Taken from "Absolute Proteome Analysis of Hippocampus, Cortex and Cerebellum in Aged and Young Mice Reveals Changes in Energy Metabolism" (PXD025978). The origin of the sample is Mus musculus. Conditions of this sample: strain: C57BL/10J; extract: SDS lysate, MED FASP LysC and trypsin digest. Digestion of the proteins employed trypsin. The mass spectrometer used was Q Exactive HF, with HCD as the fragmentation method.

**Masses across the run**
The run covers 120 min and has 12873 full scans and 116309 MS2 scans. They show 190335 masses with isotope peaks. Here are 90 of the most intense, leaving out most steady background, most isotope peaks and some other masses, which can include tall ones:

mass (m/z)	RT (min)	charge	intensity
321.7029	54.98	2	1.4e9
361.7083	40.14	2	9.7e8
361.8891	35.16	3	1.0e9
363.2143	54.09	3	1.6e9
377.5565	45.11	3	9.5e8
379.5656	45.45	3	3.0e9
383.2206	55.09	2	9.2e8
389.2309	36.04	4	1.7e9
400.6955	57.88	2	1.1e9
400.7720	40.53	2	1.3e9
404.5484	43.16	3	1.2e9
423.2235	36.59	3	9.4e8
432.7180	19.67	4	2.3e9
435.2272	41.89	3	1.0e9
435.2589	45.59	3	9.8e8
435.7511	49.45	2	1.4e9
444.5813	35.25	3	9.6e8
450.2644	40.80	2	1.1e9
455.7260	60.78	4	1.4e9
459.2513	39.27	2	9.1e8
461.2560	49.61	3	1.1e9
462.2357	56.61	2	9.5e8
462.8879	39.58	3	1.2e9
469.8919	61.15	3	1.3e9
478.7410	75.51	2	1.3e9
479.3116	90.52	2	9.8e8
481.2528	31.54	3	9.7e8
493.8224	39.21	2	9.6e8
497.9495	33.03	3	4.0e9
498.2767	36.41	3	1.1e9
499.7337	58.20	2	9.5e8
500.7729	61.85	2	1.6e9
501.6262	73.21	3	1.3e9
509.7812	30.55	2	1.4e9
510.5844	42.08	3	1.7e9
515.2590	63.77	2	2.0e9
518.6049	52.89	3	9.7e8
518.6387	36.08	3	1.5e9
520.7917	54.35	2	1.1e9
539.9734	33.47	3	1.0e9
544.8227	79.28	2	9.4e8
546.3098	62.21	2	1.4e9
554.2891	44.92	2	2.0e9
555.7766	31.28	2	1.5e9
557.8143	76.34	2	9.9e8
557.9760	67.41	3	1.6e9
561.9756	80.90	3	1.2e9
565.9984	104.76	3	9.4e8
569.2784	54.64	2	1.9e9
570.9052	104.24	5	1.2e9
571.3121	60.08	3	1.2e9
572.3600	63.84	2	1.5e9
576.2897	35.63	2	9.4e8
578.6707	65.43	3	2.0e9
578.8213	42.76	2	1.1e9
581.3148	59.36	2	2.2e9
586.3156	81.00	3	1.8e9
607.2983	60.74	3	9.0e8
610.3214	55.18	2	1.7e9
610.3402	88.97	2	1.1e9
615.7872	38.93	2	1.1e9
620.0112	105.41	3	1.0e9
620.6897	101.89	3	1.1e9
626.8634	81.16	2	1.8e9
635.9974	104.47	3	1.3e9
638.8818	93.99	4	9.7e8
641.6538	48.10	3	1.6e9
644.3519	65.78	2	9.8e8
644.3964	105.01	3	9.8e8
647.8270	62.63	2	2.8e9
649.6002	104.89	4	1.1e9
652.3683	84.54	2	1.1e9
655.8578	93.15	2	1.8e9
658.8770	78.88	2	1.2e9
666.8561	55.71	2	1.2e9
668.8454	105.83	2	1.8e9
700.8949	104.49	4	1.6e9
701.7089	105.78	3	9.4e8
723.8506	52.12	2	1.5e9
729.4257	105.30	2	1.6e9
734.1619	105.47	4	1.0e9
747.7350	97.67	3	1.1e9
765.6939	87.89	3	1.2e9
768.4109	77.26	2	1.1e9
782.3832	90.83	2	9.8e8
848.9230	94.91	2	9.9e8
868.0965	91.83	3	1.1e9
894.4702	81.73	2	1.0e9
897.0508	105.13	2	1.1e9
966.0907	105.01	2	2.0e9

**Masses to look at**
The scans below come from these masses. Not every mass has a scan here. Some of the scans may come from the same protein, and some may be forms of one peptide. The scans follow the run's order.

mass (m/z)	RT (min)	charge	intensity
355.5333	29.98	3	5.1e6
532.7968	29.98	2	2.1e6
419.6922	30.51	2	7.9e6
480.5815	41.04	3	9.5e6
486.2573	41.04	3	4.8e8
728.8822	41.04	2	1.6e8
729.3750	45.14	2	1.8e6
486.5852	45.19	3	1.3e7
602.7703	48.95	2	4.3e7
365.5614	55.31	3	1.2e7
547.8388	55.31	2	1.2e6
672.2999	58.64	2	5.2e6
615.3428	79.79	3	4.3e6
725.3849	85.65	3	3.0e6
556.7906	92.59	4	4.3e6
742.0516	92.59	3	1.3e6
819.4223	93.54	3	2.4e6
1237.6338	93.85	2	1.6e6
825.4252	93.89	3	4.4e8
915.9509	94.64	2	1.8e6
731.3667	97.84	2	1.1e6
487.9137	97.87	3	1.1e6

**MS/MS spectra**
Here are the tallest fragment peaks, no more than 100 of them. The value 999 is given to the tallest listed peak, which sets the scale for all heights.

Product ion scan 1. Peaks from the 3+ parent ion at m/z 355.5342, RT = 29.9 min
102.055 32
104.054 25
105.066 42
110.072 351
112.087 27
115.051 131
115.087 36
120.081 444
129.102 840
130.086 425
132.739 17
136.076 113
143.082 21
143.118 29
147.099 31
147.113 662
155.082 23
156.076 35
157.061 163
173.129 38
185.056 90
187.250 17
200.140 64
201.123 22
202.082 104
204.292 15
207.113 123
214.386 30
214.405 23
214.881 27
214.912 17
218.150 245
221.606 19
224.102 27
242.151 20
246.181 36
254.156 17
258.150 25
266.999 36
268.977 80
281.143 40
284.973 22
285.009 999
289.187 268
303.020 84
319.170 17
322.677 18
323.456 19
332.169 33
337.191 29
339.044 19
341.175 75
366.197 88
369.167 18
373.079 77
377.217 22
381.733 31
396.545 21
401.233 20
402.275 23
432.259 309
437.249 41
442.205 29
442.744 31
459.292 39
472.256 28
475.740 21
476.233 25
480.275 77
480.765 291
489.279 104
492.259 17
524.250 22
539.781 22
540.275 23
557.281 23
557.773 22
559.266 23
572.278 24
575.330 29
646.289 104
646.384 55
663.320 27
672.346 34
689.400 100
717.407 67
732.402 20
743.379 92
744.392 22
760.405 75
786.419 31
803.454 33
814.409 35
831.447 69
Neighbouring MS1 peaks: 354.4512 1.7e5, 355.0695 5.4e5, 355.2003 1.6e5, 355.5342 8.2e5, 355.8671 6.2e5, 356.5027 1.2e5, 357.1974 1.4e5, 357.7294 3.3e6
Top candidate: SNTRFGIAAK
Posterior probability: 99%
Protein: Non-selective voltage-gated ion channel VDAC1 (Vdac1, Q60932)
Identified fragments: y1 147.113 | y2 218.150 | y3 289.187 | y4 402.275 | y5 459.292 | y7++ 381.733 | y8++ 432.259 | y9++ 489.279 | b2 202.082 | b6 663.320 | y1-H2O 129.102 | y1-NH3 130.086 | y2-H2O 200.140 | y2-NH3 201.123 | y9-H2O++ 480.275 | y9-NH3++ 480.765 | b2-NH3 185.056 | b4-NH3 442.205 | b4-NH3++ 221.606 | b6-NH3 646.289 | int GIA 242.151 | immonium R-NH3 112.087 | immonium F 120.081

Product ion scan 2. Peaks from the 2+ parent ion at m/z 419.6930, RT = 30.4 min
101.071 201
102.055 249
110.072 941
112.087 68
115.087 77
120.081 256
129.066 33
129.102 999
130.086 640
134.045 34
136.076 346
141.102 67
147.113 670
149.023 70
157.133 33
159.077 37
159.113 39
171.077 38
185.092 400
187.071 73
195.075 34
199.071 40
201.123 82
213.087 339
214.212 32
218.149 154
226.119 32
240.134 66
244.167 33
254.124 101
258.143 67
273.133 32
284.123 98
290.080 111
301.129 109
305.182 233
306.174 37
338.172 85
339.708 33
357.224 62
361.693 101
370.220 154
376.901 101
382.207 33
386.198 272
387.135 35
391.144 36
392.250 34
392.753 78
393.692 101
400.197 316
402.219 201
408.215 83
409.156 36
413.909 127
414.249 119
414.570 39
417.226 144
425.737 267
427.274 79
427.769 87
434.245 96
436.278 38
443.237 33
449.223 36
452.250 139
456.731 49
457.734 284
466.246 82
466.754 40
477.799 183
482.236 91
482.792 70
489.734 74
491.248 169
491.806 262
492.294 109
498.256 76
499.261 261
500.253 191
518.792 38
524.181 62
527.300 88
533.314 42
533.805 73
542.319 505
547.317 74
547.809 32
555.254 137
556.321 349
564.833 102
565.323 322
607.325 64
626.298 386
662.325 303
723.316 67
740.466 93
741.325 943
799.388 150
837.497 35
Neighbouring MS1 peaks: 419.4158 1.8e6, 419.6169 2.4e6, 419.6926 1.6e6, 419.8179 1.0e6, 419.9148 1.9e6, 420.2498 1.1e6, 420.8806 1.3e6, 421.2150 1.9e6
Top candidate: PDACFSAK
Posterior probability: 99%
Protein: Non-selective voltage-gated ion channel VDAC1 (Vdac1, Q60932)
Identified fragments: y1 147.113 | y2 218.149 | y3 305.182 | y4 452.250 | y5 555.254 | y6 626.298 | y7 741.325 | b2 213.087 | b3 284.123 | b4 387.135 | y1-H2O 129.102 | y1-NH3 130.086 | y2-NH3 201.123 | y4-H2O 434.245 | y7-H2O 723.316 | b2-H2O 195.075 | a2 185.092 | int DAC 290.080 | int ACFS 409.156 | immonium F 120.081

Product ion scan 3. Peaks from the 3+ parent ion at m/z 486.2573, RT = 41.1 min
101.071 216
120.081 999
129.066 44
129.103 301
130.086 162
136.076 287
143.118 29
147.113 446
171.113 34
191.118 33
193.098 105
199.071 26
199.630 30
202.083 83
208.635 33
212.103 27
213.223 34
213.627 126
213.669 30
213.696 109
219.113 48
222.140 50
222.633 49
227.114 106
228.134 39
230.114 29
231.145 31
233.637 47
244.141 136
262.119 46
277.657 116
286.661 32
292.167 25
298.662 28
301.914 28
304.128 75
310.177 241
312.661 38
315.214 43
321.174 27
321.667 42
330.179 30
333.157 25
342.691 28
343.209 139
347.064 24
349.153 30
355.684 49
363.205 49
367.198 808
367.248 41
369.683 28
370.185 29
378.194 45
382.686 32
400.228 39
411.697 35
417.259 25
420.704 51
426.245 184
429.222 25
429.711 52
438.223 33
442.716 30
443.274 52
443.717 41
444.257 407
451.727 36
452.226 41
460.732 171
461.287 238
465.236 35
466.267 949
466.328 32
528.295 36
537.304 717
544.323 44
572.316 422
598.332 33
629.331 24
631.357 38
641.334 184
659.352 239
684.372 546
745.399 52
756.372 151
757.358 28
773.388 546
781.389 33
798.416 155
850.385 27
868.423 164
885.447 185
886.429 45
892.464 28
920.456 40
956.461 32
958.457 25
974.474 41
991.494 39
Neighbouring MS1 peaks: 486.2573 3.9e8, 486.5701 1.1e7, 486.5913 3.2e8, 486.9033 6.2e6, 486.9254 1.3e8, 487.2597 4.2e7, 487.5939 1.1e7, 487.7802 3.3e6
Top candidate: SRVTQSNFAVGYK
Posterior probability: 99%
Protein: Non-selective voltage-gated ion channel VDAC1 (Vdac1, Q60932)
Identified fragments: y1 147.113 | y2 310.177 | y3 367.198 | y4 466.267 | y4++ 233.637 | y5 537.304 | y6 684.372 | y6++ 342.691 | y7 798.416 | y8 885.447 | b2 244.141 | b3 343.209 | b4 444.257 | b4++ 222.633 | b5 572.316 | b5++ 286.661 | b6 659.352 | b6++ 330.179 | b7 773.388 | b8 920.456 | b8++ 460.732 | b9 991.494 | y1-H2O 129.103 | y1-NH3 130.086 | y2-H2O 292.167 | y7-NH3 781.389 | y8-NH3 868.423 | b2-NH3 227.114 | b4-H2O 426.245 | b4-H2O++ 213.627 | b5-H2O++ 277.657 | b6-H2O 641.334 | b6-H2O++ 321.174 | b6-NH3++ 321.667 | b7-H2O++ 378.194 | b8-H2O++ 451.727 | b9-NH3 974.474 | a3 315.214 | a5 544.323 | a6 631.357 | a7 745.399 | a8 892.464 | int AV-CO 143.118 | int AV 171.113 | int FA-CO 191.118 | int SN 202.083 | int TQ-H2O 212.103 | int FA 219.113 | int AVG 228.134 | int TQ 230.114 | int NF 262.119 | int NFA 333.157 | int SNF 349.153 | immonium Q 101.071 | immonium F 120.081 | immonium Y 136.076 | b8-H2O++ iso1 452.226

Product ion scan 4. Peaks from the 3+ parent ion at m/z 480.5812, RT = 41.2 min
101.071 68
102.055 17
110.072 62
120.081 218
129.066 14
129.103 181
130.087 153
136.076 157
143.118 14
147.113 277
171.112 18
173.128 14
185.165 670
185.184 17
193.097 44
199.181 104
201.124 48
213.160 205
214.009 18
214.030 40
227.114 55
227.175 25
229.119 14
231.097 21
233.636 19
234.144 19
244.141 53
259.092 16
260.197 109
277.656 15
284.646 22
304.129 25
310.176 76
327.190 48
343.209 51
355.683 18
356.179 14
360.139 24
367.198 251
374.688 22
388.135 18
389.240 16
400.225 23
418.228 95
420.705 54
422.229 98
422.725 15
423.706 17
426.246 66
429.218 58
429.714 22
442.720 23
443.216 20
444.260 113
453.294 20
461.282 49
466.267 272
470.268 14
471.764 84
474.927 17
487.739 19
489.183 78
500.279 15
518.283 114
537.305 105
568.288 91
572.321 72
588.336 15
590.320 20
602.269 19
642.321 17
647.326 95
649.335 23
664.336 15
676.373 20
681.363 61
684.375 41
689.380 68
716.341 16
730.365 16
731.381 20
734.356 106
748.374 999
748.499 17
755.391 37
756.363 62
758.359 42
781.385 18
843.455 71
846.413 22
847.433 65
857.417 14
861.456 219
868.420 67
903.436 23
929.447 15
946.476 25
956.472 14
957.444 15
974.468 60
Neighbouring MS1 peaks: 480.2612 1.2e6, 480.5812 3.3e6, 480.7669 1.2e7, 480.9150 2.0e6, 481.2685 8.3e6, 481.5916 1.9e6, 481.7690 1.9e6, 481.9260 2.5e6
Against scan 3, this peptide measures about 17.03 Da lighter. The peaks in common include that scan's b5, y1, y2, y3, y4, y4++, y5 and y6. Shifted by that mass: scan 3's b7 to 756.363, b8 to 903.436, b9 to 974.468, y7 to 781.385, y8 to 868.420.
Top candidate: SRVTQSN[Ammonia-loss]FAVGYK
Posterior probability: 70%
Protein: Non-selective voltage-gated ion channel VDAC1 (Vdac1, Q60932), if the peptide is right
Identified fragments: y1 147.113 | y2 310.176 | y3 367.198 | y4 466.267 | y4++ 233.636 | y5 537.305 | y6 684.375 | y7 781.385 | y8 868.420 | b2 244.141 | b3 343.209 | b4 444.260 | b5 572.321 | b7 756.363 | b8 903.436 | b9 974.468 | b9++ 487.739 | b12++ 647.326 | y1-H2O 129.103 | y1-NH3 130.087 | b2-NH3 227.114 | b4-H2O 426.246 | b5-H2O++ 277.656 | b6-NH3 642.321 | b8-H2O++ 443.216 | b9-H2O 956.472 | b9-NH3 957.444 | a9 946.476 | immonium Q 101.071 | immonium F 120.081 | immonium Y 136.076

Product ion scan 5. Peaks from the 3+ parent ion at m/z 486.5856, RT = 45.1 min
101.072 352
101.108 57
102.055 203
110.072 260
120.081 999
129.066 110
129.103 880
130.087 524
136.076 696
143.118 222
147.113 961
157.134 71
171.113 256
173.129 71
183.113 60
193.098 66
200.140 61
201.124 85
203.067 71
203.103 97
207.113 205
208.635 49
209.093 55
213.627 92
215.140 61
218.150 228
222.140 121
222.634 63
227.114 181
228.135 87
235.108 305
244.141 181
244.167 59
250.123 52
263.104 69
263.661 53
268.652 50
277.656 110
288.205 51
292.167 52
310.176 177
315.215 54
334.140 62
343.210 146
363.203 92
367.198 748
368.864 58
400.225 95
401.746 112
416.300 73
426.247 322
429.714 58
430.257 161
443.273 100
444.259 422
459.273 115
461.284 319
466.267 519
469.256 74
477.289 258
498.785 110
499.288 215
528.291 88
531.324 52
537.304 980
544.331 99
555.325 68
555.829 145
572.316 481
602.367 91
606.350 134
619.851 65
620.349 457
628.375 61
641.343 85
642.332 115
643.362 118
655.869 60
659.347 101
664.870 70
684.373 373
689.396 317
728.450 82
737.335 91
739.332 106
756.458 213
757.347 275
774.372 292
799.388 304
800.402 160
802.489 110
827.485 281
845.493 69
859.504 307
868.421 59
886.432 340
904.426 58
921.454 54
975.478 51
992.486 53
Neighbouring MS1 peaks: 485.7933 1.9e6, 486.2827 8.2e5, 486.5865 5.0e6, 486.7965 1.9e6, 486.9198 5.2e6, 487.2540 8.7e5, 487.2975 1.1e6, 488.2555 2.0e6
Relative to scan 3, this peptide measures about 0.98 Da heavier. The peaks in common include that scan's b5, b6, y1, y2, y3, y4, y5 and y6. Shifted by that mass: that scan's b7 to 774.372, b9 to 992.486, y8 to 886.432.
Top candidate: SRVTQSN[Deamidated]FAVGYK
Posterior probability: 99%
Protein: Non-selective voltage-gated ion channel VDAC1 (Vdac1, Q60932)
Identified fragments: y1 147.113 | y2 310.176 | y3 367.198 | y4 466.267 | y5 537.304 | y6 684.373 | y8 886.432 | b2 244.141 | b3 343.210 | b4 444.259 | b4++ 222.634 | b5 572.316 | b6 659.347 | b7 774.372 | b9 992.486 | y1-H2O 129.103 | y1-NH3 130.087 | y2-H2O 292.167 | y8-H2O 868.421 | b2-NH3 227.114 | b4-H2O 426.247 | b4-H2O++ 213.627 | b5-H2O++ 277.656 | b6-H2O 641.343 | b7-NH3 757.347 | b8-NH3 904.426 | a3 315.215 | int AV-CO 143.118 | int AV 171.113 | int VT-CO 173.129 | int VT-H2O 183.113 | int VT 201.124 | int SN[Deamidated] 203.067 | int AVG 228.135 | int N[Deamidated]F-CO 235.108 | int N[Deamidated]F 263.104 | int N[Deamidated]FA 334.140 | immonium Q 101.072 | immonium K 101.108 | immonium F 120.081 | immonium Y 136.076

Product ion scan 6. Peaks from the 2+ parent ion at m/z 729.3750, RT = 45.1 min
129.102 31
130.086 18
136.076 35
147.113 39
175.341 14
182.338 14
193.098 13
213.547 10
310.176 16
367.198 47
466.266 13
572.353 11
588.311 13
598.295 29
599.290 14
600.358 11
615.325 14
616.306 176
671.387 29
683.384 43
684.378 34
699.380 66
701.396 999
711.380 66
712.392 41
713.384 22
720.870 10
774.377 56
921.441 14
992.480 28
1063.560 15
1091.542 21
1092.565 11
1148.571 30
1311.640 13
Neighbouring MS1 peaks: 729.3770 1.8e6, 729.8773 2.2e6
Same neutral mass as scan 5, in a different charge state and at about the same time. Recurring here: scan 5's b7, b9, y1, y2, y3, y4 and y6.
Top candidate: SRVTQSN[Deamidated]FAVGYK
Posterior probability: 90%
Not ruled out: SRVTQ[Deamidated]SNFAVGYK (confidence 5%)
Too few site-determining ions to place the modification firmly.
Protein: Non-selective voltage-gated ion channel VDAC1 (Vdac1, Q60932)
Identified fragments, taking the likeliest candidate: y1 147.113 | y2 310.176 | y3 367.198 | y4 466.266 | y6 684.378 | b7 774.377 | b8 921.441 | b9 992.480 | b10 1091.542 | b11 1148.571 | b12 1311.640 | y1-H2O 129.102 | y1-NH3 130.086 | y11-NH3++ 599.290 | a10 1063.560 | p-NH3++ 720.870 | immonium Y 136.076

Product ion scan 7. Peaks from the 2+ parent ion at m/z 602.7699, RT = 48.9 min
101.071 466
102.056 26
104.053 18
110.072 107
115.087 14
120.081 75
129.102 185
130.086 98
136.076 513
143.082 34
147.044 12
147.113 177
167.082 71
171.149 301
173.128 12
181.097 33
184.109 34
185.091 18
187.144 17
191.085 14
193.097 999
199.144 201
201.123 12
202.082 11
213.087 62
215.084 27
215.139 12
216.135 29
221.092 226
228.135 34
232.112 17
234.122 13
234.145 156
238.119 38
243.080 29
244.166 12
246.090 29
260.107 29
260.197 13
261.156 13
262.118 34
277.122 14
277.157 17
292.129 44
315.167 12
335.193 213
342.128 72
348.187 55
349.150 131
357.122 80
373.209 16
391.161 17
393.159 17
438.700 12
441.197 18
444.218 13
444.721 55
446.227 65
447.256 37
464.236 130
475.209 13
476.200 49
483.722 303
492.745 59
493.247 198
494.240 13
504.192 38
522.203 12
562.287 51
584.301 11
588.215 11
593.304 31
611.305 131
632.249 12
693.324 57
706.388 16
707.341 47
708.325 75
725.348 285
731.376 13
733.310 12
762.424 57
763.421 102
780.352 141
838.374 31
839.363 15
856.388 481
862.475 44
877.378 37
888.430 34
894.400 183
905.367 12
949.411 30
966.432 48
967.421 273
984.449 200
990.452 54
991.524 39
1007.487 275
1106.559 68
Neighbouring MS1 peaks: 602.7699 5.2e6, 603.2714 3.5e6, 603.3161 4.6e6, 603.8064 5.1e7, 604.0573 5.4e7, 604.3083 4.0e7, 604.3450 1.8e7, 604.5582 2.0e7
Top candidate: GYQMNFETSK
Posterior probability: 99%
Protein: Non-selective voltage-gated ion channel VDAC1 (Vdac1, Q60932)
Identified fragments: y1 147.113 | y2 234.145 | y3 335.193 | y4 464.236 | y5 611.305 | y6 725.348 | y7 856.388 | y8 984.449 | b2 221.092 | b3 349.150 | y1-H2O 129.102 | y1-NH3 130.086 | y2-H2O 216.135 | y4-H2O 446.227 | y6-H2O 707.341 | y6-NH3 708.325 | y7-H2O 838.374 | y7-NH3 839.363 | y8-H2O 966.432 | y8-NH3 967.421 | y8-H2O++ 483.722 | a2 193.097 | int QM-CO 232.112 | int NF-CO 234.122 | int MN 246.090 | int QM 260.107 | int NF 262.118 | int YQ 292.129 | int NFE 391.161 | int MNF 393.159 | int MNFE 522.203 | immonium Q 101.071 | immonium E 102.056 | immonium M 104.053 | immonium F 120.081 | immonium Y 136.076

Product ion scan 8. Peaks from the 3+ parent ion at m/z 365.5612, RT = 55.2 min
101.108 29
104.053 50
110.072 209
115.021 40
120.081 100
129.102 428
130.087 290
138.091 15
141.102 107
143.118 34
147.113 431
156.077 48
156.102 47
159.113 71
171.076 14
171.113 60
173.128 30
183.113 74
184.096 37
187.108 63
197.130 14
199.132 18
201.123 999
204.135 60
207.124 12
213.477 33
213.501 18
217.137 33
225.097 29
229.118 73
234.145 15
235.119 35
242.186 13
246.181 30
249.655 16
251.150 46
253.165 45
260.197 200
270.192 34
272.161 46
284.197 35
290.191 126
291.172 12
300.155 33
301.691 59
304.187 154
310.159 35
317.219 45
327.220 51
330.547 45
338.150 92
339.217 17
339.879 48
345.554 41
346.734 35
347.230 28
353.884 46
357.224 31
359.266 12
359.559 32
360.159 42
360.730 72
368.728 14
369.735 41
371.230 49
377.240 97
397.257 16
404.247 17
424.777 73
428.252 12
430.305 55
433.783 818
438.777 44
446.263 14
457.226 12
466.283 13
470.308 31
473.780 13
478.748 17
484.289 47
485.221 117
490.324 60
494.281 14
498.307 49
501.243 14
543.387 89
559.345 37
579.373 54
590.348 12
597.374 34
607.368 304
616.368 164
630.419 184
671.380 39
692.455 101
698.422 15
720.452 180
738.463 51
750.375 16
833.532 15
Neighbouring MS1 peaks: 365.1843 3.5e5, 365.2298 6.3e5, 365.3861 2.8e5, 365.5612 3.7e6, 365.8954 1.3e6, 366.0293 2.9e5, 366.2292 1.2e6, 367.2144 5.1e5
Top candidate: DLLRLSHLK
Posterior probability: 99%
Protein: RNA-binding protein Ro60 (RO60, O08848)
Identified fragments: y1 147.113 | y2 260.197 | y3 397.257 | y3++ 199.132 | y4 484.289 | y5 597.374 | y6++ 377.240 | y7++ 433.783 | y8++ 490.324 | y8+++ 327.220 | b2 229.118 | b4 498.307 | b4++ 249.655 | b6 698.422 | y1-H2O 129.102 | y1-NH3 130.087 | y2-H2O 242.186 | y6-NH3++ 368.728 | y7-H2O++ 424.777 | a2 201.123 | a4 470.308 | p-H2O+++ 359.559 | int SH 225.097 | int HL 251.150 | int LR 270.192 | int RLS-H2O 339.217 | int RLS 357.224 | int RLSH 494.281 | immonium K 101.108 | immonium H 110.072

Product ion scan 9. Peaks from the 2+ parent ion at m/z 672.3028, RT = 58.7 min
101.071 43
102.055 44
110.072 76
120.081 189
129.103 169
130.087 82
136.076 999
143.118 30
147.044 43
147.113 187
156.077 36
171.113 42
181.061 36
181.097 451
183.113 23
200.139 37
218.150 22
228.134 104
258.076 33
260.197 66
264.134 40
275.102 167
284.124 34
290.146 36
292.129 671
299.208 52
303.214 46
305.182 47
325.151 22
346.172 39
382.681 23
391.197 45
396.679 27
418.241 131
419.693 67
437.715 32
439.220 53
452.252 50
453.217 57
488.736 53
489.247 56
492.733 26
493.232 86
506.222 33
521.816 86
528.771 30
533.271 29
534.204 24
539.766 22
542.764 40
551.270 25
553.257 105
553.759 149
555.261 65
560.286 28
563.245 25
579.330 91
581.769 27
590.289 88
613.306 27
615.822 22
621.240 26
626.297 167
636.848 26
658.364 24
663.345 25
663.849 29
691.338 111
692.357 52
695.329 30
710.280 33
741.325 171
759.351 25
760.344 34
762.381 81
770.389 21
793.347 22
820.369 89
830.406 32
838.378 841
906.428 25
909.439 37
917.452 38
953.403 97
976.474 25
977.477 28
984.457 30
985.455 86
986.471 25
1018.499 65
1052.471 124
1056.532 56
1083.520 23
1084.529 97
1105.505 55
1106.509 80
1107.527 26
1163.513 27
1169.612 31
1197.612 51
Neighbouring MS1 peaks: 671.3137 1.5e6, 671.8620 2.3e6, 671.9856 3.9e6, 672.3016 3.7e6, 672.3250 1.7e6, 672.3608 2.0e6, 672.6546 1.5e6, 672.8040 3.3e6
Relative to scan 2, this peptide measures about 505.22 Da heavier. Shared peaks include that scan's y1, y2, y3, y4, y5, y6 and y7.
Top candidate: YQVDPDACFSAK
Posterior probability: 99%
Protein: Non-selective voltage-gated ion channel VDAC1 (Vdac1, Q60932)
Identified fragments: y1 147.113 | y2 218.150 | y3 305.182 | y4 452.252 | y5 555.261 | y6 626.297 | y7 741.325 | y8 838.378 | y8++ 419.693 | y9 953.403 | y10 1052.471 | b2 292.129 | b3 391.197 | b4 506.222 | y1-H2O 129.103 | y1-NH3 130.087 | y2-H2O 200.139 | y8-H2O 820.369 | y11-NH3 1163.513 | y11-H2O++ 581.769 | b2-NH3 275.102 | a2 264.134 | int QV 228.134 | int PDA 284.124 | int PDACF 534.204 | immonium Q 101.071 | immonium F 120.081 | immonium Y 136.076

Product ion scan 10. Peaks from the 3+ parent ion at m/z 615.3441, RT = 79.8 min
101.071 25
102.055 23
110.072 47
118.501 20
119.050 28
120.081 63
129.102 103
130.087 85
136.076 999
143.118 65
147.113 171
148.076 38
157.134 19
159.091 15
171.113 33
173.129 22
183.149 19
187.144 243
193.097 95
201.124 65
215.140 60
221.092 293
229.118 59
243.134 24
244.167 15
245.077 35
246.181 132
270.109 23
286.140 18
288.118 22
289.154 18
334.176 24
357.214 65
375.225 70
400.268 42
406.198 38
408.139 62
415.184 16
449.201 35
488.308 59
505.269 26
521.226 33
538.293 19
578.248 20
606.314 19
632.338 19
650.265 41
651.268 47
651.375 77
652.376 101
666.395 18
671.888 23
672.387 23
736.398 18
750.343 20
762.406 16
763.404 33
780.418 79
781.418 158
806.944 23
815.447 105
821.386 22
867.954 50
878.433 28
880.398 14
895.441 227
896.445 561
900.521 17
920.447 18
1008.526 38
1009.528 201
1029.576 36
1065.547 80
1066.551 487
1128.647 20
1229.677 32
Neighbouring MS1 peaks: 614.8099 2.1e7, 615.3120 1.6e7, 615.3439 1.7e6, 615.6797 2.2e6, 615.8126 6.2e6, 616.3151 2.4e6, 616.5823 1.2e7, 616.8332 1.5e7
Top candidate: TLGTEITVEDQLARGLK
Posterior probability: 90%
Protein: Non-selective voltage-gated ion channel VDAC1 (Vdac1, Q60932)
Identified fragments: y1 147.113 | y8 900.521 | y9 1029.576 | y10 1128.647 | y11 1229.677 | y12++ 671.888 | y13++ 736.398 | b2 215.140 | b8 815.447 | y1-H2O 129.102 | y1-NH3 130.087 | y15-NH3++ 806.944 | a2 187.144 | a3 244.167 | immonium Q 101.071 | immonium E 102.055 | y12++ iso1 672.387

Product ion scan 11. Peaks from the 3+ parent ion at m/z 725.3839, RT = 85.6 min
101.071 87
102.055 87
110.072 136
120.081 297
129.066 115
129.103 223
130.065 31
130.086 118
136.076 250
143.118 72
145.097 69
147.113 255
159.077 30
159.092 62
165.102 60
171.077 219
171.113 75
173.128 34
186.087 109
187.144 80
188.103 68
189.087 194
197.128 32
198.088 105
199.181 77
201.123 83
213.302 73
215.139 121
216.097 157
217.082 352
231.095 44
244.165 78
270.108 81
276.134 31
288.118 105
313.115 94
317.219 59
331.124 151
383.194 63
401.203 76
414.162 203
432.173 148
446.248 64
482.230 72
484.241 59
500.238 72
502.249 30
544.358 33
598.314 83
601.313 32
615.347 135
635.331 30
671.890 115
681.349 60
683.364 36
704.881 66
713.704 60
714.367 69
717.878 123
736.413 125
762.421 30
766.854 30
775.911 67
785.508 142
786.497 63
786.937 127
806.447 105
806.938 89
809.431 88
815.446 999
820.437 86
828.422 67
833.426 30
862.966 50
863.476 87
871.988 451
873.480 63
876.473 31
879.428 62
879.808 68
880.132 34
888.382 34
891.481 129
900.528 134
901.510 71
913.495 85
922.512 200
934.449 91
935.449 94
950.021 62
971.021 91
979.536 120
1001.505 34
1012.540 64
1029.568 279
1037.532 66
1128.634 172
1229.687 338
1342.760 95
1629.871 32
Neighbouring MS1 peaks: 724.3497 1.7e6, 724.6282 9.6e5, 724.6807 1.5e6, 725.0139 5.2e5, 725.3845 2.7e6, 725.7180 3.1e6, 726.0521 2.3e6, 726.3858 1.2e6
Relative to scan 10, the neutral mass is about 330.12 Da heavier. The peaks in common include scan 10's y1, y8, y9, y10, y11, y12++ and y13++.
Top candidate: TDNTLGTEITVEDQLARGLK
Posterior probability: 99%
Protein: Non-selective voltage-gated ion channel VDAC1 (Vdac1, Q60932)
Identified fragments: y1 147.113 | y3 317.219 | y5 544.358 | y7 785.508 | y8 900.528 | y9 1029.568 | y10 1128.634 | y11 1229.687 | y11++ 615.347 | y12 1342.760 | y12++ 671.890 | y13++ 736.413 | y14++ 786.937 | y15 1629.871 | y15++ 815.446 | y16++ 871.988 | y17++ 922.512 | y18++ 979.536 | b2 217.082 | b3 331.124 | b4 432.173 | y1-H2O 129.103 | y1-NH3 130.086 | y9-NH3 1012.540 | y15-H2O++ 806.447 | y15-NH3++ 806.938 | y16-NH3++ 863.476 | y18-NH3++ 971.021 | b3-H2O 313.115 | b4-H2O 414.162 | a2 189.087 | int LG-CO 143.118 | int GT 159.077 | int LG 171.113 | int TV-CO 173.128 | int TL-CO 187.144 | int NT-CO 188.103 | int TL-H2O 197.128 | int NT-H2O 198.088 | int TV 201.123 | int TL 215.139 | int NT 216.097 | int GTE-H2O 270.108 | int GTE 288.118 | int LGTE 401.203 | immonium Q 101.071 | immonium E 102.055

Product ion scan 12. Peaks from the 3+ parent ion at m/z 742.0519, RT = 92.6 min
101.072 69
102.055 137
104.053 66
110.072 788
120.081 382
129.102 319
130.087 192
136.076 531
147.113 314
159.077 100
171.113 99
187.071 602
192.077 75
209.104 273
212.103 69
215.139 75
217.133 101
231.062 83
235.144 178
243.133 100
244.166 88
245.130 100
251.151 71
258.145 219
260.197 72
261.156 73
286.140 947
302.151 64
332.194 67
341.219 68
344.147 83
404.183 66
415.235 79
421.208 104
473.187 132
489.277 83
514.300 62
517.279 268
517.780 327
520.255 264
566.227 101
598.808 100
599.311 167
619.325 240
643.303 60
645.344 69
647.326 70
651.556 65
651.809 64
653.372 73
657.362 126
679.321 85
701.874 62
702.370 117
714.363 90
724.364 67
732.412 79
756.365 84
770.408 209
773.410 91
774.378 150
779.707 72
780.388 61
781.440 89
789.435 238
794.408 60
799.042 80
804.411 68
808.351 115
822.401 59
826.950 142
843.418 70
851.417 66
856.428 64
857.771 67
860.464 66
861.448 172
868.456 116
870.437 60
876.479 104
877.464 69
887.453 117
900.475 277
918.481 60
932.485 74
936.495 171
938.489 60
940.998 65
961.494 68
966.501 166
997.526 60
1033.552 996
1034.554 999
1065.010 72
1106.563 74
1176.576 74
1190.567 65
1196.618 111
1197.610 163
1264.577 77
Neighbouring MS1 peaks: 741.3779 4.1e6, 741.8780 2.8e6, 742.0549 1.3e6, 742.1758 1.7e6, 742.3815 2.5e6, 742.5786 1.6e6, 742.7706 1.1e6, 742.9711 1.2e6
Top candidate: DDLEVIHLIEEHQLVREH
Posterior probability: 99%
Protein: RNA-binding protein Ro60 (RO60, O08848)
Identified fragments: y5 653.372 | y6 781.440 | y7 918.481 | y9 1176.576 | y10++ 645.344 | y11++ 701.874 | y12++ 770.408 | y13++ 826.950 | y14++ 876.479 | y15++ 940.998 | y16++ 997.526 | b2 231.062 | b3 344.147 | b4 473.187 | b7 822.401 | y7-H2O 900.475 | y15-NH3++ 932.485 | b16-H2O++ 961.494 | a7 794.408 | immonium Q 101.072 | immonium E 102.055 | immonium H 110.072

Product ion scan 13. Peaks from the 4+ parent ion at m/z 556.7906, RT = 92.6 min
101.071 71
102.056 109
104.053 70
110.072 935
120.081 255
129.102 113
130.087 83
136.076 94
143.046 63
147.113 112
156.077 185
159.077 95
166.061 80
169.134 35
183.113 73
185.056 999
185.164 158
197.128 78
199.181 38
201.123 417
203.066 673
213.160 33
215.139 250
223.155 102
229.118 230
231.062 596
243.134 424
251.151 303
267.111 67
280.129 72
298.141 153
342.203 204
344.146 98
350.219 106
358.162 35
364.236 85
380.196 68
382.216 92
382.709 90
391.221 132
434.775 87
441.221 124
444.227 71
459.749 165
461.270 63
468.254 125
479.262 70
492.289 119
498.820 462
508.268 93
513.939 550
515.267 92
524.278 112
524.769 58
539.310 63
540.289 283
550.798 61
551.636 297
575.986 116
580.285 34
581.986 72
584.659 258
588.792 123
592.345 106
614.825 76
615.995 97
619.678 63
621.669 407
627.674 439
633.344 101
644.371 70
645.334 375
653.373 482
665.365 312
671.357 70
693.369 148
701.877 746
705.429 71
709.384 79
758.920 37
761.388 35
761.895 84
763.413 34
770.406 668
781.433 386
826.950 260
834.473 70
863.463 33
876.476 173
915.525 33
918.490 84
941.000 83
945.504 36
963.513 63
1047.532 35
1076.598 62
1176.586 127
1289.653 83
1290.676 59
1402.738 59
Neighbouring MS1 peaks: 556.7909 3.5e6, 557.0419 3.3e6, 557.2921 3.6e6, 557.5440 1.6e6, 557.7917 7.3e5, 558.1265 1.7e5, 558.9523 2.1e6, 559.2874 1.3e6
The same neutral mass as scan 12, at another charge and at about the same time. The peaks in common include scan 12's y7, y9, y10++, y11++, y12++, y13++, y14++ and y15++.
Top candidate: DDLEVIHLIEEHQLVREH
Posterior probability: 99%
Protein: RNA-binding protein Ro60 (RO60, O08848)
Identified fragments: y1 156.077 | y3 441.221 | y4 540.289 | y5 653.373 | y6 781.433 | y6++ 391.221 | y7 918.490 | y7++ 459.749 | y8 1047.532 | y9 1176.586 | y9++ 588.792 | y10 1289.653 | y10++ 645.334 | y11 1402.738 | y11++ 701.877 | y12++ 770.406 | y12+++ 513.939 | y13++ 826.950 | y13+++ 551.636 | y14++ 876.476 | y14+++ 584.659 | y15++ 941.000 | y15+++ 627.674 | y16+++ 665.365 | b2 231.062 | b3 344.146 | y2-H2O 267.111 | y6-H2O 763.413 | y6-H2O++ 382.216 | y6-NH3++ 382.709 | y8-H2O++ 515.267 | y9-NH3++ 580.285 | y11-NH3++ 693.369 | y12-NH3++ 761.895 | a2 203.066 | int VI-CO 185.164 | int DL-CO 201.123 | int VI 213.160 | int LE-CO 215.139 | int IH-CO 223.155 | int DL 229.118 | int LE 243.134 | int IH 251.151 | int LEV 342.203 | int VIH 350.219 | int DLE 358.162 | int IHL 364.236 | int EVIH 479.262 | immonium Q 101.071 | immonium E 102.056 | immonium H 110.072

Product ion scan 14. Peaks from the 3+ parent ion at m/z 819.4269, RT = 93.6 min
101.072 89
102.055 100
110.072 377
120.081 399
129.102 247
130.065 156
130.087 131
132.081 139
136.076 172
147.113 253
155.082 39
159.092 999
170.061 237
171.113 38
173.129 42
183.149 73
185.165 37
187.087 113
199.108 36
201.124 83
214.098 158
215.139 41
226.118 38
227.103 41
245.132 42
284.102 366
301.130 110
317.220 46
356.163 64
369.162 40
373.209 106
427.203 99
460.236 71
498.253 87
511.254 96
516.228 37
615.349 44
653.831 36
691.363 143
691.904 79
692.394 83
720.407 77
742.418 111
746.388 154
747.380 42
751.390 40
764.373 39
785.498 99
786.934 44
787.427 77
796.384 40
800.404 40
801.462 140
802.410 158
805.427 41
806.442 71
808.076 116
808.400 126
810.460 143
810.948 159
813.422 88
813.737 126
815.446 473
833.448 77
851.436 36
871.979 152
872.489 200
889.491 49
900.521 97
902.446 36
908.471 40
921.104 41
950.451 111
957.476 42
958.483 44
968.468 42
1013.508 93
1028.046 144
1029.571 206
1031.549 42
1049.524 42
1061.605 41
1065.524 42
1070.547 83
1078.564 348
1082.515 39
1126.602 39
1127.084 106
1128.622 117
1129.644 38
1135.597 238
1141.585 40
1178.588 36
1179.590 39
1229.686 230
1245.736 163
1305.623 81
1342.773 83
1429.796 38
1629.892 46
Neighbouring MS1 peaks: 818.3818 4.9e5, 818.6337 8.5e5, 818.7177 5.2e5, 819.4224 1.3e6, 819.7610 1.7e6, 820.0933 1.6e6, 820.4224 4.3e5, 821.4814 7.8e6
Against scan 11, this peptide measures about 282.13 Da heavier. Shared peaks include that scan's y10, y11, y11++, y12, y14++, y15, y15++ and y16++.
Top candidate: WNTD[Dehydrated]NTLGTEITVEDQLARGLK
Posterior probability: 55%
Not ruled out: WNTDNT[Dehydrated]LGTEITVEDQLARGLK (confidence 30%)
Too few site-determining ions to place the modification firmly.
Protein: Non-selective voltage-gated ion channel VDAC1 (Vdac1, Q60932)
Identified fragments, taking the likeliest candidate: y1 147.113 | y3 317.220 | y7 785.498 | y8 900.521 | y9 1029.571 | y10 1128.622 | y11 1229.686 | y11++ 615.349 | y12 1342.773 | y14++ 786.934 | y15 1629.892 | y15++ 815.446 | y16++ 871.979 | y19++ 1028.046 | y20++ 1078.564 | y21++ 1135.597 | b2 301.130 | y1-H2O 129.102 | y1-NH3 130.087 | y15-H2O++ 806.442 | y21-NH3++ 1127.084 | b2-NH3 284.102 | p-H2O+++ 813.422 | p-NH3+++ 813.737 | int LG 171.113 | int TV-CO 173.129 | int TV 201.124 | int TL 215.139 | int TLGT 373.209 | immonium Q 101.072 | immonium E 102.055 | immonium W 159.092

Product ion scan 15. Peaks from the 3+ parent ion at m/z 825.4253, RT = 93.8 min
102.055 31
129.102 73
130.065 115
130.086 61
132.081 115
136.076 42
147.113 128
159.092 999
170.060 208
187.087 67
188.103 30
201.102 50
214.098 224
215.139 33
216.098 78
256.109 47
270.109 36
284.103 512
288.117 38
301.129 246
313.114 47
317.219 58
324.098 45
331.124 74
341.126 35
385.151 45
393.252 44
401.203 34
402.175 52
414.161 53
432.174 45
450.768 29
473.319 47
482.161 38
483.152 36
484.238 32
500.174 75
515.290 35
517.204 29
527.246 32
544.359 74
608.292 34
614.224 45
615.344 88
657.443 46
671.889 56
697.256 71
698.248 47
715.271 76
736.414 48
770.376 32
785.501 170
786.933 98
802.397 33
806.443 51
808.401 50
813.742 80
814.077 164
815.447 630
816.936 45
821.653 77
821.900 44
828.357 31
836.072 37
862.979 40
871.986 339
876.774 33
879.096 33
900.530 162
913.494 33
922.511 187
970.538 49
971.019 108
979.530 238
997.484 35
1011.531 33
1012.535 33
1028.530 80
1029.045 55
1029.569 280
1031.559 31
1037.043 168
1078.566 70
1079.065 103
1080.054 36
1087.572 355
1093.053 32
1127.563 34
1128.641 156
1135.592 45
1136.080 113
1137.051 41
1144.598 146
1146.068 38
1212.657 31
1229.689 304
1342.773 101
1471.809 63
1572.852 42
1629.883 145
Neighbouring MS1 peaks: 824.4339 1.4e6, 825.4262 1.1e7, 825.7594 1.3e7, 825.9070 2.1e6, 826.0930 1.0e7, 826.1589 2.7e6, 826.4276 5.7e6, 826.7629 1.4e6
Against scan 11, this peptide measures about 300.12 Da heavier. Shared peaks include scan 11's y12++, y13++, y14++, y15, y15++, y16++, y17++ and y18++. Moved by the same mass: scan 11's b2 to 517.204 (b4 here).
Top candidate: WNTDNTLGTEITVEDQLARGLK
Posterior probability: 99%
Protein: Non-selective voltage-gated ion channel VDAC1 (Vdac1, Q60932)
Identified fragments: y1 147.113 | y3 317.219 | y4 473.319 | y5 544.359 | y6 657.443 | y7 785.501 | y7++ 393.252 | y8 900.530 | y8++ 450.768 | y9 1029.569 | y9++ 515.290 | y10 1128.641 | y11 1229.689 | y11++ 615.344 | y12 1342.773 | y12++ 671.889 | y13 1471.809 | y13++ 736.414 | y14 1572.852 | y14++ 786.933 | y15 1629.883 | y15++ 815.447 | y16++ 871.986 | y17++ 922.511 | y18++ 979.530 | y19++ 1037.043 | y20++ 1087.572 | y21++ 1144.598 | b2 301.129 | b3 402.175 | b4 517.204 | y1-H2O 129.102 | y1-NH3 130.086 | y9-NH3 1012.535 | y11-NH3 1212.657 | y15-H2O++ 806.443 | y16-H2O++ 862.979 | y17-H2O++ 913.494 | y18-H2O++ 970.538 | y18-NH3++ 971.019 | y19-NH3++ 1028.530 | y20-H2O++ 1078.566 | y20-NH3++ 1079.065 | y21-H2O++ 1135.592 | y21-NH3++ 1136.080 | b2-NH3 284.103 | b3-NH3 385.151 | b4-NH3 500.174 | b5-NH3 614.224 | b6-NH3 715.271 | b7-NH3 828.357 | int NT-CO 188.103 | int TL 215.139 | int NT 216.098 | int GTE-H2O 270.109 | int GTE 288.117 | int NTD-H2O 313.114 | int NTD 331.124 | int LGTE 401.203 | int TDNT 432.174 | immonium E 102.055 | immonium W 159.092

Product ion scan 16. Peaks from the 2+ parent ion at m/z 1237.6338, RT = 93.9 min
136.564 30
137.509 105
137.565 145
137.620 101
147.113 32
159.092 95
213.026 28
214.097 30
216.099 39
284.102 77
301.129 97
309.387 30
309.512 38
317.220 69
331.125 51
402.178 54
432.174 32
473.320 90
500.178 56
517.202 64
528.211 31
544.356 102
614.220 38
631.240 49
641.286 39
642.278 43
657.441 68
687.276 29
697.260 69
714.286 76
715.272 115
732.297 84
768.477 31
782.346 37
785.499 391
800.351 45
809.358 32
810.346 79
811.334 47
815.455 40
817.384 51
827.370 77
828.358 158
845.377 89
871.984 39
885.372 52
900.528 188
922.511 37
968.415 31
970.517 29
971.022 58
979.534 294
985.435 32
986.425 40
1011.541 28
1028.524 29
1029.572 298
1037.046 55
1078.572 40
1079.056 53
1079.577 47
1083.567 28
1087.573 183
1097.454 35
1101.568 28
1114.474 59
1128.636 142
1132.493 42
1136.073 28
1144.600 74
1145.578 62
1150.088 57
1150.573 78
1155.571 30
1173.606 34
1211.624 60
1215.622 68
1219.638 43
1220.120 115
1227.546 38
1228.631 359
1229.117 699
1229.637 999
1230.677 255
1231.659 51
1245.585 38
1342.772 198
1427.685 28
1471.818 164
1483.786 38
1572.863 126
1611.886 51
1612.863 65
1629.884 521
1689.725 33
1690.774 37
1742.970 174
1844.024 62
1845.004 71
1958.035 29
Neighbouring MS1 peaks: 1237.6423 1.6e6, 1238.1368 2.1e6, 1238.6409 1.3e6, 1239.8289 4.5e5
Same neutral mass as scan 15, in a different charge state and at about the same time. Recurring here: that scan's y15, y15++, y16++, y17++, y18++, y19++, y20++ and y21++.
Top candidate: WNTDNTLGTEITVEDQLARGLK
Posterior probability: 99%
Protein: Non-selective voltage-gated ion channel VDAC1 (Vdac1, Q60932)
Identified fragments: y1 147.113 | y3 317.220 | y4 473.320 | y5 544.356 | y6 657.441 | y7 785.499 | y8 900.528 | y9 1029.572 | y10 1128.636 | y12 1342.772 | y13 1471.818 | y14 1572.863 | y15 1629.884 | y15++ 815.455 | y16 1742.970 | y16++ 871.984 | y17 1844.024 | y17++ 922.511 | y18++ 979.534 | y19++ 1037.046 | y20++ 1087.573 | y21++ 1144.600 | b2 301.129 | b3 402.178 | b4 517.202 | b6 732.297 | b7 845.377 | b10 1132.493 | b11 1245.585 | y7-NH3 768.477 | y15-H2O 1611.886 | y15-NH3 1612.863 | y18-H2O++ 970.517 | y18-NH3++ 971.022 | y19-NH3++ 1028.524 | y20-H2O++ 1078.572 | y20-NH3++ 1079.056 | y21-NH3++ 1136.073 | b2-NH3 284.102 | b4-NH3 500.178 | b5-NH3 614.220 | b6-H2O 714.286 | b6-NH3 715.272 | b7-H2O 827.370 | b7-NH3 828.358 | b8-NH3 885.372 | b9-H2O 985.435 | b9-NH3 986.425 | b10-H2O 1114.474 | b13-H2O 1427.685 | b21-H2O++ 1155.571 | a7 817.384 | p-H2O++ 1228.631 | p-NH3++ 1229.117 | int NT 216.099 | int NTD 331.125 | int TDNT 432.174 | immonium W 159.092

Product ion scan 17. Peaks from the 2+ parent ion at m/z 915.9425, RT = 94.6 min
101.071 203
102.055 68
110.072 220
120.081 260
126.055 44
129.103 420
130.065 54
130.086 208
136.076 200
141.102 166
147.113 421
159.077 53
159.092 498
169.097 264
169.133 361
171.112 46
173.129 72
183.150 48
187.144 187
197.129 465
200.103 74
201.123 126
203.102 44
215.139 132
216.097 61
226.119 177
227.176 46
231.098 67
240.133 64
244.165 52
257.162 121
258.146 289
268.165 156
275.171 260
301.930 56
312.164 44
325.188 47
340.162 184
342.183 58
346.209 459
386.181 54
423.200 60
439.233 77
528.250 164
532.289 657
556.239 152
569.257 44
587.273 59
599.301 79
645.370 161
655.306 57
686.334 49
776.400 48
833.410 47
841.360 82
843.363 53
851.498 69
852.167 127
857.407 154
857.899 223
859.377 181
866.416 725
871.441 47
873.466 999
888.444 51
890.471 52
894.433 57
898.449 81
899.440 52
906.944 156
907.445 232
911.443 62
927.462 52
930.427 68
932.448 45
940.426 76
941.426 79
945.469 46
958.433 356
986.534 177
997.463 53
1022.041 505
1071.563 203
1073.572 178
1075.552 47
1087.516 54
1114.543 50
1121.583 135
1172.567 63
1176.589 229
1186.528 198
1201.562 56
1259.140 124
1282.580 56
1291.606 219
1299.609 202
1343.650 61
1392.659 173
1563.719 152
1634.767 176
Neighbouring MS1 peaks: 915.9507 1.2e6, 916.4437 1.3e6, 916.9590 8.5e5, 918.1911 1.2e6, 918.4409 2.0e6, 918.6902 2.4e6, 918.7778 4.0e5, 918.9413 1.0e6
Top candidate: VPAGNTDCSLPMIWAQK
Posterior probability: 90%
Protein: RNA-binding protein Ro60 (RO60, O08848)
Identified fragments: y1 147.113 | y2 275.171 | y3 346.209 | y4 532.289 | y5 645.370 | y7 873.466 | y9 1073.572 | y10 1176.589 | y11 1291.606 | y12 1392.659 | y14 1563.719 | y15 1634.767 | y16++ 866.416 | b2 197.129 | b3 268.165 | b4 325.188 | b5 439.233 | b7 655.306 | b10 958.433 | b12 1186.528 | b13 1299.609 | y1-H2O 129.103 | y1-NH3 130.086 | y2-H2O 257.162 | y2-NH3 258.146 | y16-H2O++ 857.407 | y16-NH3++ 857.899 | b10-H2O 940.426 | b13-NH3 1282.580 | a2 169.133 | p-H2O++ 906.944 | p-NH3++ 907.445 | int PA-CO 141.102 | int PA 169.097 | int SL-CO 173.129 | int AQ 200.103 | int SL 201.123 | int NT 216.097 | int PAG 226.119 | int PAGN 340.162 | int LPM 342.183 | int WAQ 386.181 | int PAGNTD 556.239 | int PMIWA 599.301 | immonium Q 101.071 | immonium W 159.092 | b10-H2O iso1 941.426

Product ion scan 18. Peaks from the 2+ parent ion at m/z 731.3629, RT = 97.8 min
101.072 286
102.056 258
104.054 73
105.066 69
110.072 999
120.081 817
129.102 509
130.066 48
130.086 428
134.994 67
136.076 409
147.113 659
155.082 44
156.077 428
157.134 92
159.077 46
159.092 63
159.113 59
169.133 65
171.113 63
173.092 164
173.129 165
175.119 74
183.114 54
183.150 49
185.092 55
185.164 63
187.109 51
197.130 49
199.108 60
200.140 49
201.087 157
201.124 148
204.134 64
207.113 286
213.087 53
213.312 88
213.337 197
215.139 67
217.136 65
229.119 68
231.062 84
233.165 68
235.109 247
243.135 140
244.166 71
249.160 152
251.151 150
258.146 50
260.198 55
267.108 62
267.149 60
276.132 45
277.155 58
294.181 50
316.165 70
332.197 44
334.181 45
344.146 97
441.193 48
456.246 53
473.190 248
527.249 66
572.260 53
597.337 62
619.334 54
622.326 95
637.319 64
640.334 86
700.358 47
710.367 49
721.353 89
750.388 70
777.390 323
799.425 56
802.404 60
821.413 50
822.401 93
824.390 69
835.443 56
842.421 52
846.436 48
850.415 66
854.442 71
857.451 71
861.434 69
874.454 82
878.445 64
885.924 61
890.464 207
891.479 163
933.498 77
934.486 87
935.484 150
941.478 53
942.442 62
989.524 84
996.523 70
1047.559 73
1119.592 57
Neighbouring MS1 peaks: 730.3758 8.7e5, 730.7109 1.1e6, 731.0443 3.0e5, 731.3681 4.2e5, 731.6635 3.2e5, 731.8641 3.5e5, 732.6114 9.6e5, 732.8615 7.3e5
Compared with scan 13, this peptide measures about 762.42 Da lighter. Shared peaks include scan 13's b2, b3 and y1.
Top candidate: DDLEVIHLIEEH
Posterior probability: 99%
Protein: RNA-binding protein Ro60 (RO60, O08848)
Identified fragments: y1 156.077 | y4 527.249 | y5 640.334 | y6 777.390 | y7 890.464 | b2 231.062 | b3 344.146 | b4 473.190 | b5 572.260 | b7 822.401 | b8 935.484 | y2-H2O 267.108 | y5-H2O 622.326 | immonium E 102.056 | immonium H 110.072

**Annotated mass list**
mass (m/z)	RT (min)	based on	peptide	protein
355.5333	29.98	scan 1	SNTRFGIAAK	Vdac1
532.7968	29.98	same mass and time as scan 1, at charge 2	SNTRFGIAAK	Vdac1
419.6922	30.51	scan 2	PDACFSAK	Vdac1
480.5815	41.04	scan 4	SRVTQSN[Ammonia-loss]FAVGYK (uncertain)	Vdac1, if the peptide is right
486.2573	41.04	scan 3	SRVTQSNFAVGYK	Vdac1
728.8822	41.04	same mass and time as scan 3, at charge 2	SRVTQSNFAVGYK	Vdac1
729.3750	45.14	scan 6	SRVTQSN[Deamidated]FAVGYK (site uncertain)	Vdac1
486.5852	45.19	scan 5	SRVTQSN[Deamidated]FAVGYK	Vdac1
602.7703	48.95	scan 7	GYQMNFETSK	Vdac1
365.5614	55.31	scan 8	DLLRLSHLK	RO60
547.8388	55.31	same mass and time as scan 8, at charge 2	DLLRLSHLK	RO60
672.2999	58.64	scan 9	YQVDPDACFSAK	Vdac1
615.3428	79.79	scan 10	TLGTEITVEDQLARGLK	Vdac1
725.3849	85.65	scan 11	TDNTLGTEITVEDQLARGLK	Vdac1
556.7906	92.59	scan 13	DDLEVIHLIEEHQLVREH	RO60
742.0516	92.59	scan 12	DDLEVIHLIEEHQLVREH	RO60
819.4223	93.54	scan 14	WNTD[Dehydrated]NTLGTEITVEDQLARGLK (site uncertain)	Vdac1
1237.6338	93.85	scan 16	WNTDNTLGTEITVEDQLARGLK	Vdac1
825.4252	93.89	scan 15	WNTDNTLGTEITVEDQLARGLK	Vdac1
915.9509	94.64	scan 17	VPAGNTDCSLPMIWAQK	RO60
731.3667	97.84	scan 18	DDLEVIHLIEEH	RO60
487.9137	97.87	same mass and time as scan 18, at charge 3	DDLEVIHLIEEH	RO60

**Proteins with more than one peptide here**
- Scans 1, 2, 3, 5, 6, 7, 9, 10, 11, 14, 15 and 16: 8 peptides of Non-selective voltage-gated ion channel VDAC1 (Vdac1, Q60932). These scans cover residues 88-109, 165-187 and 228-249 of its 296 residues. Scan 4 may belong here too.
- Scans 8, 12, 13, 17 and 18: 4 peptides of RNA-binding protein Ro60 (RO60, O08848). These scans cover residues 181-189, 240-257 and 440-456 of its 538 residues.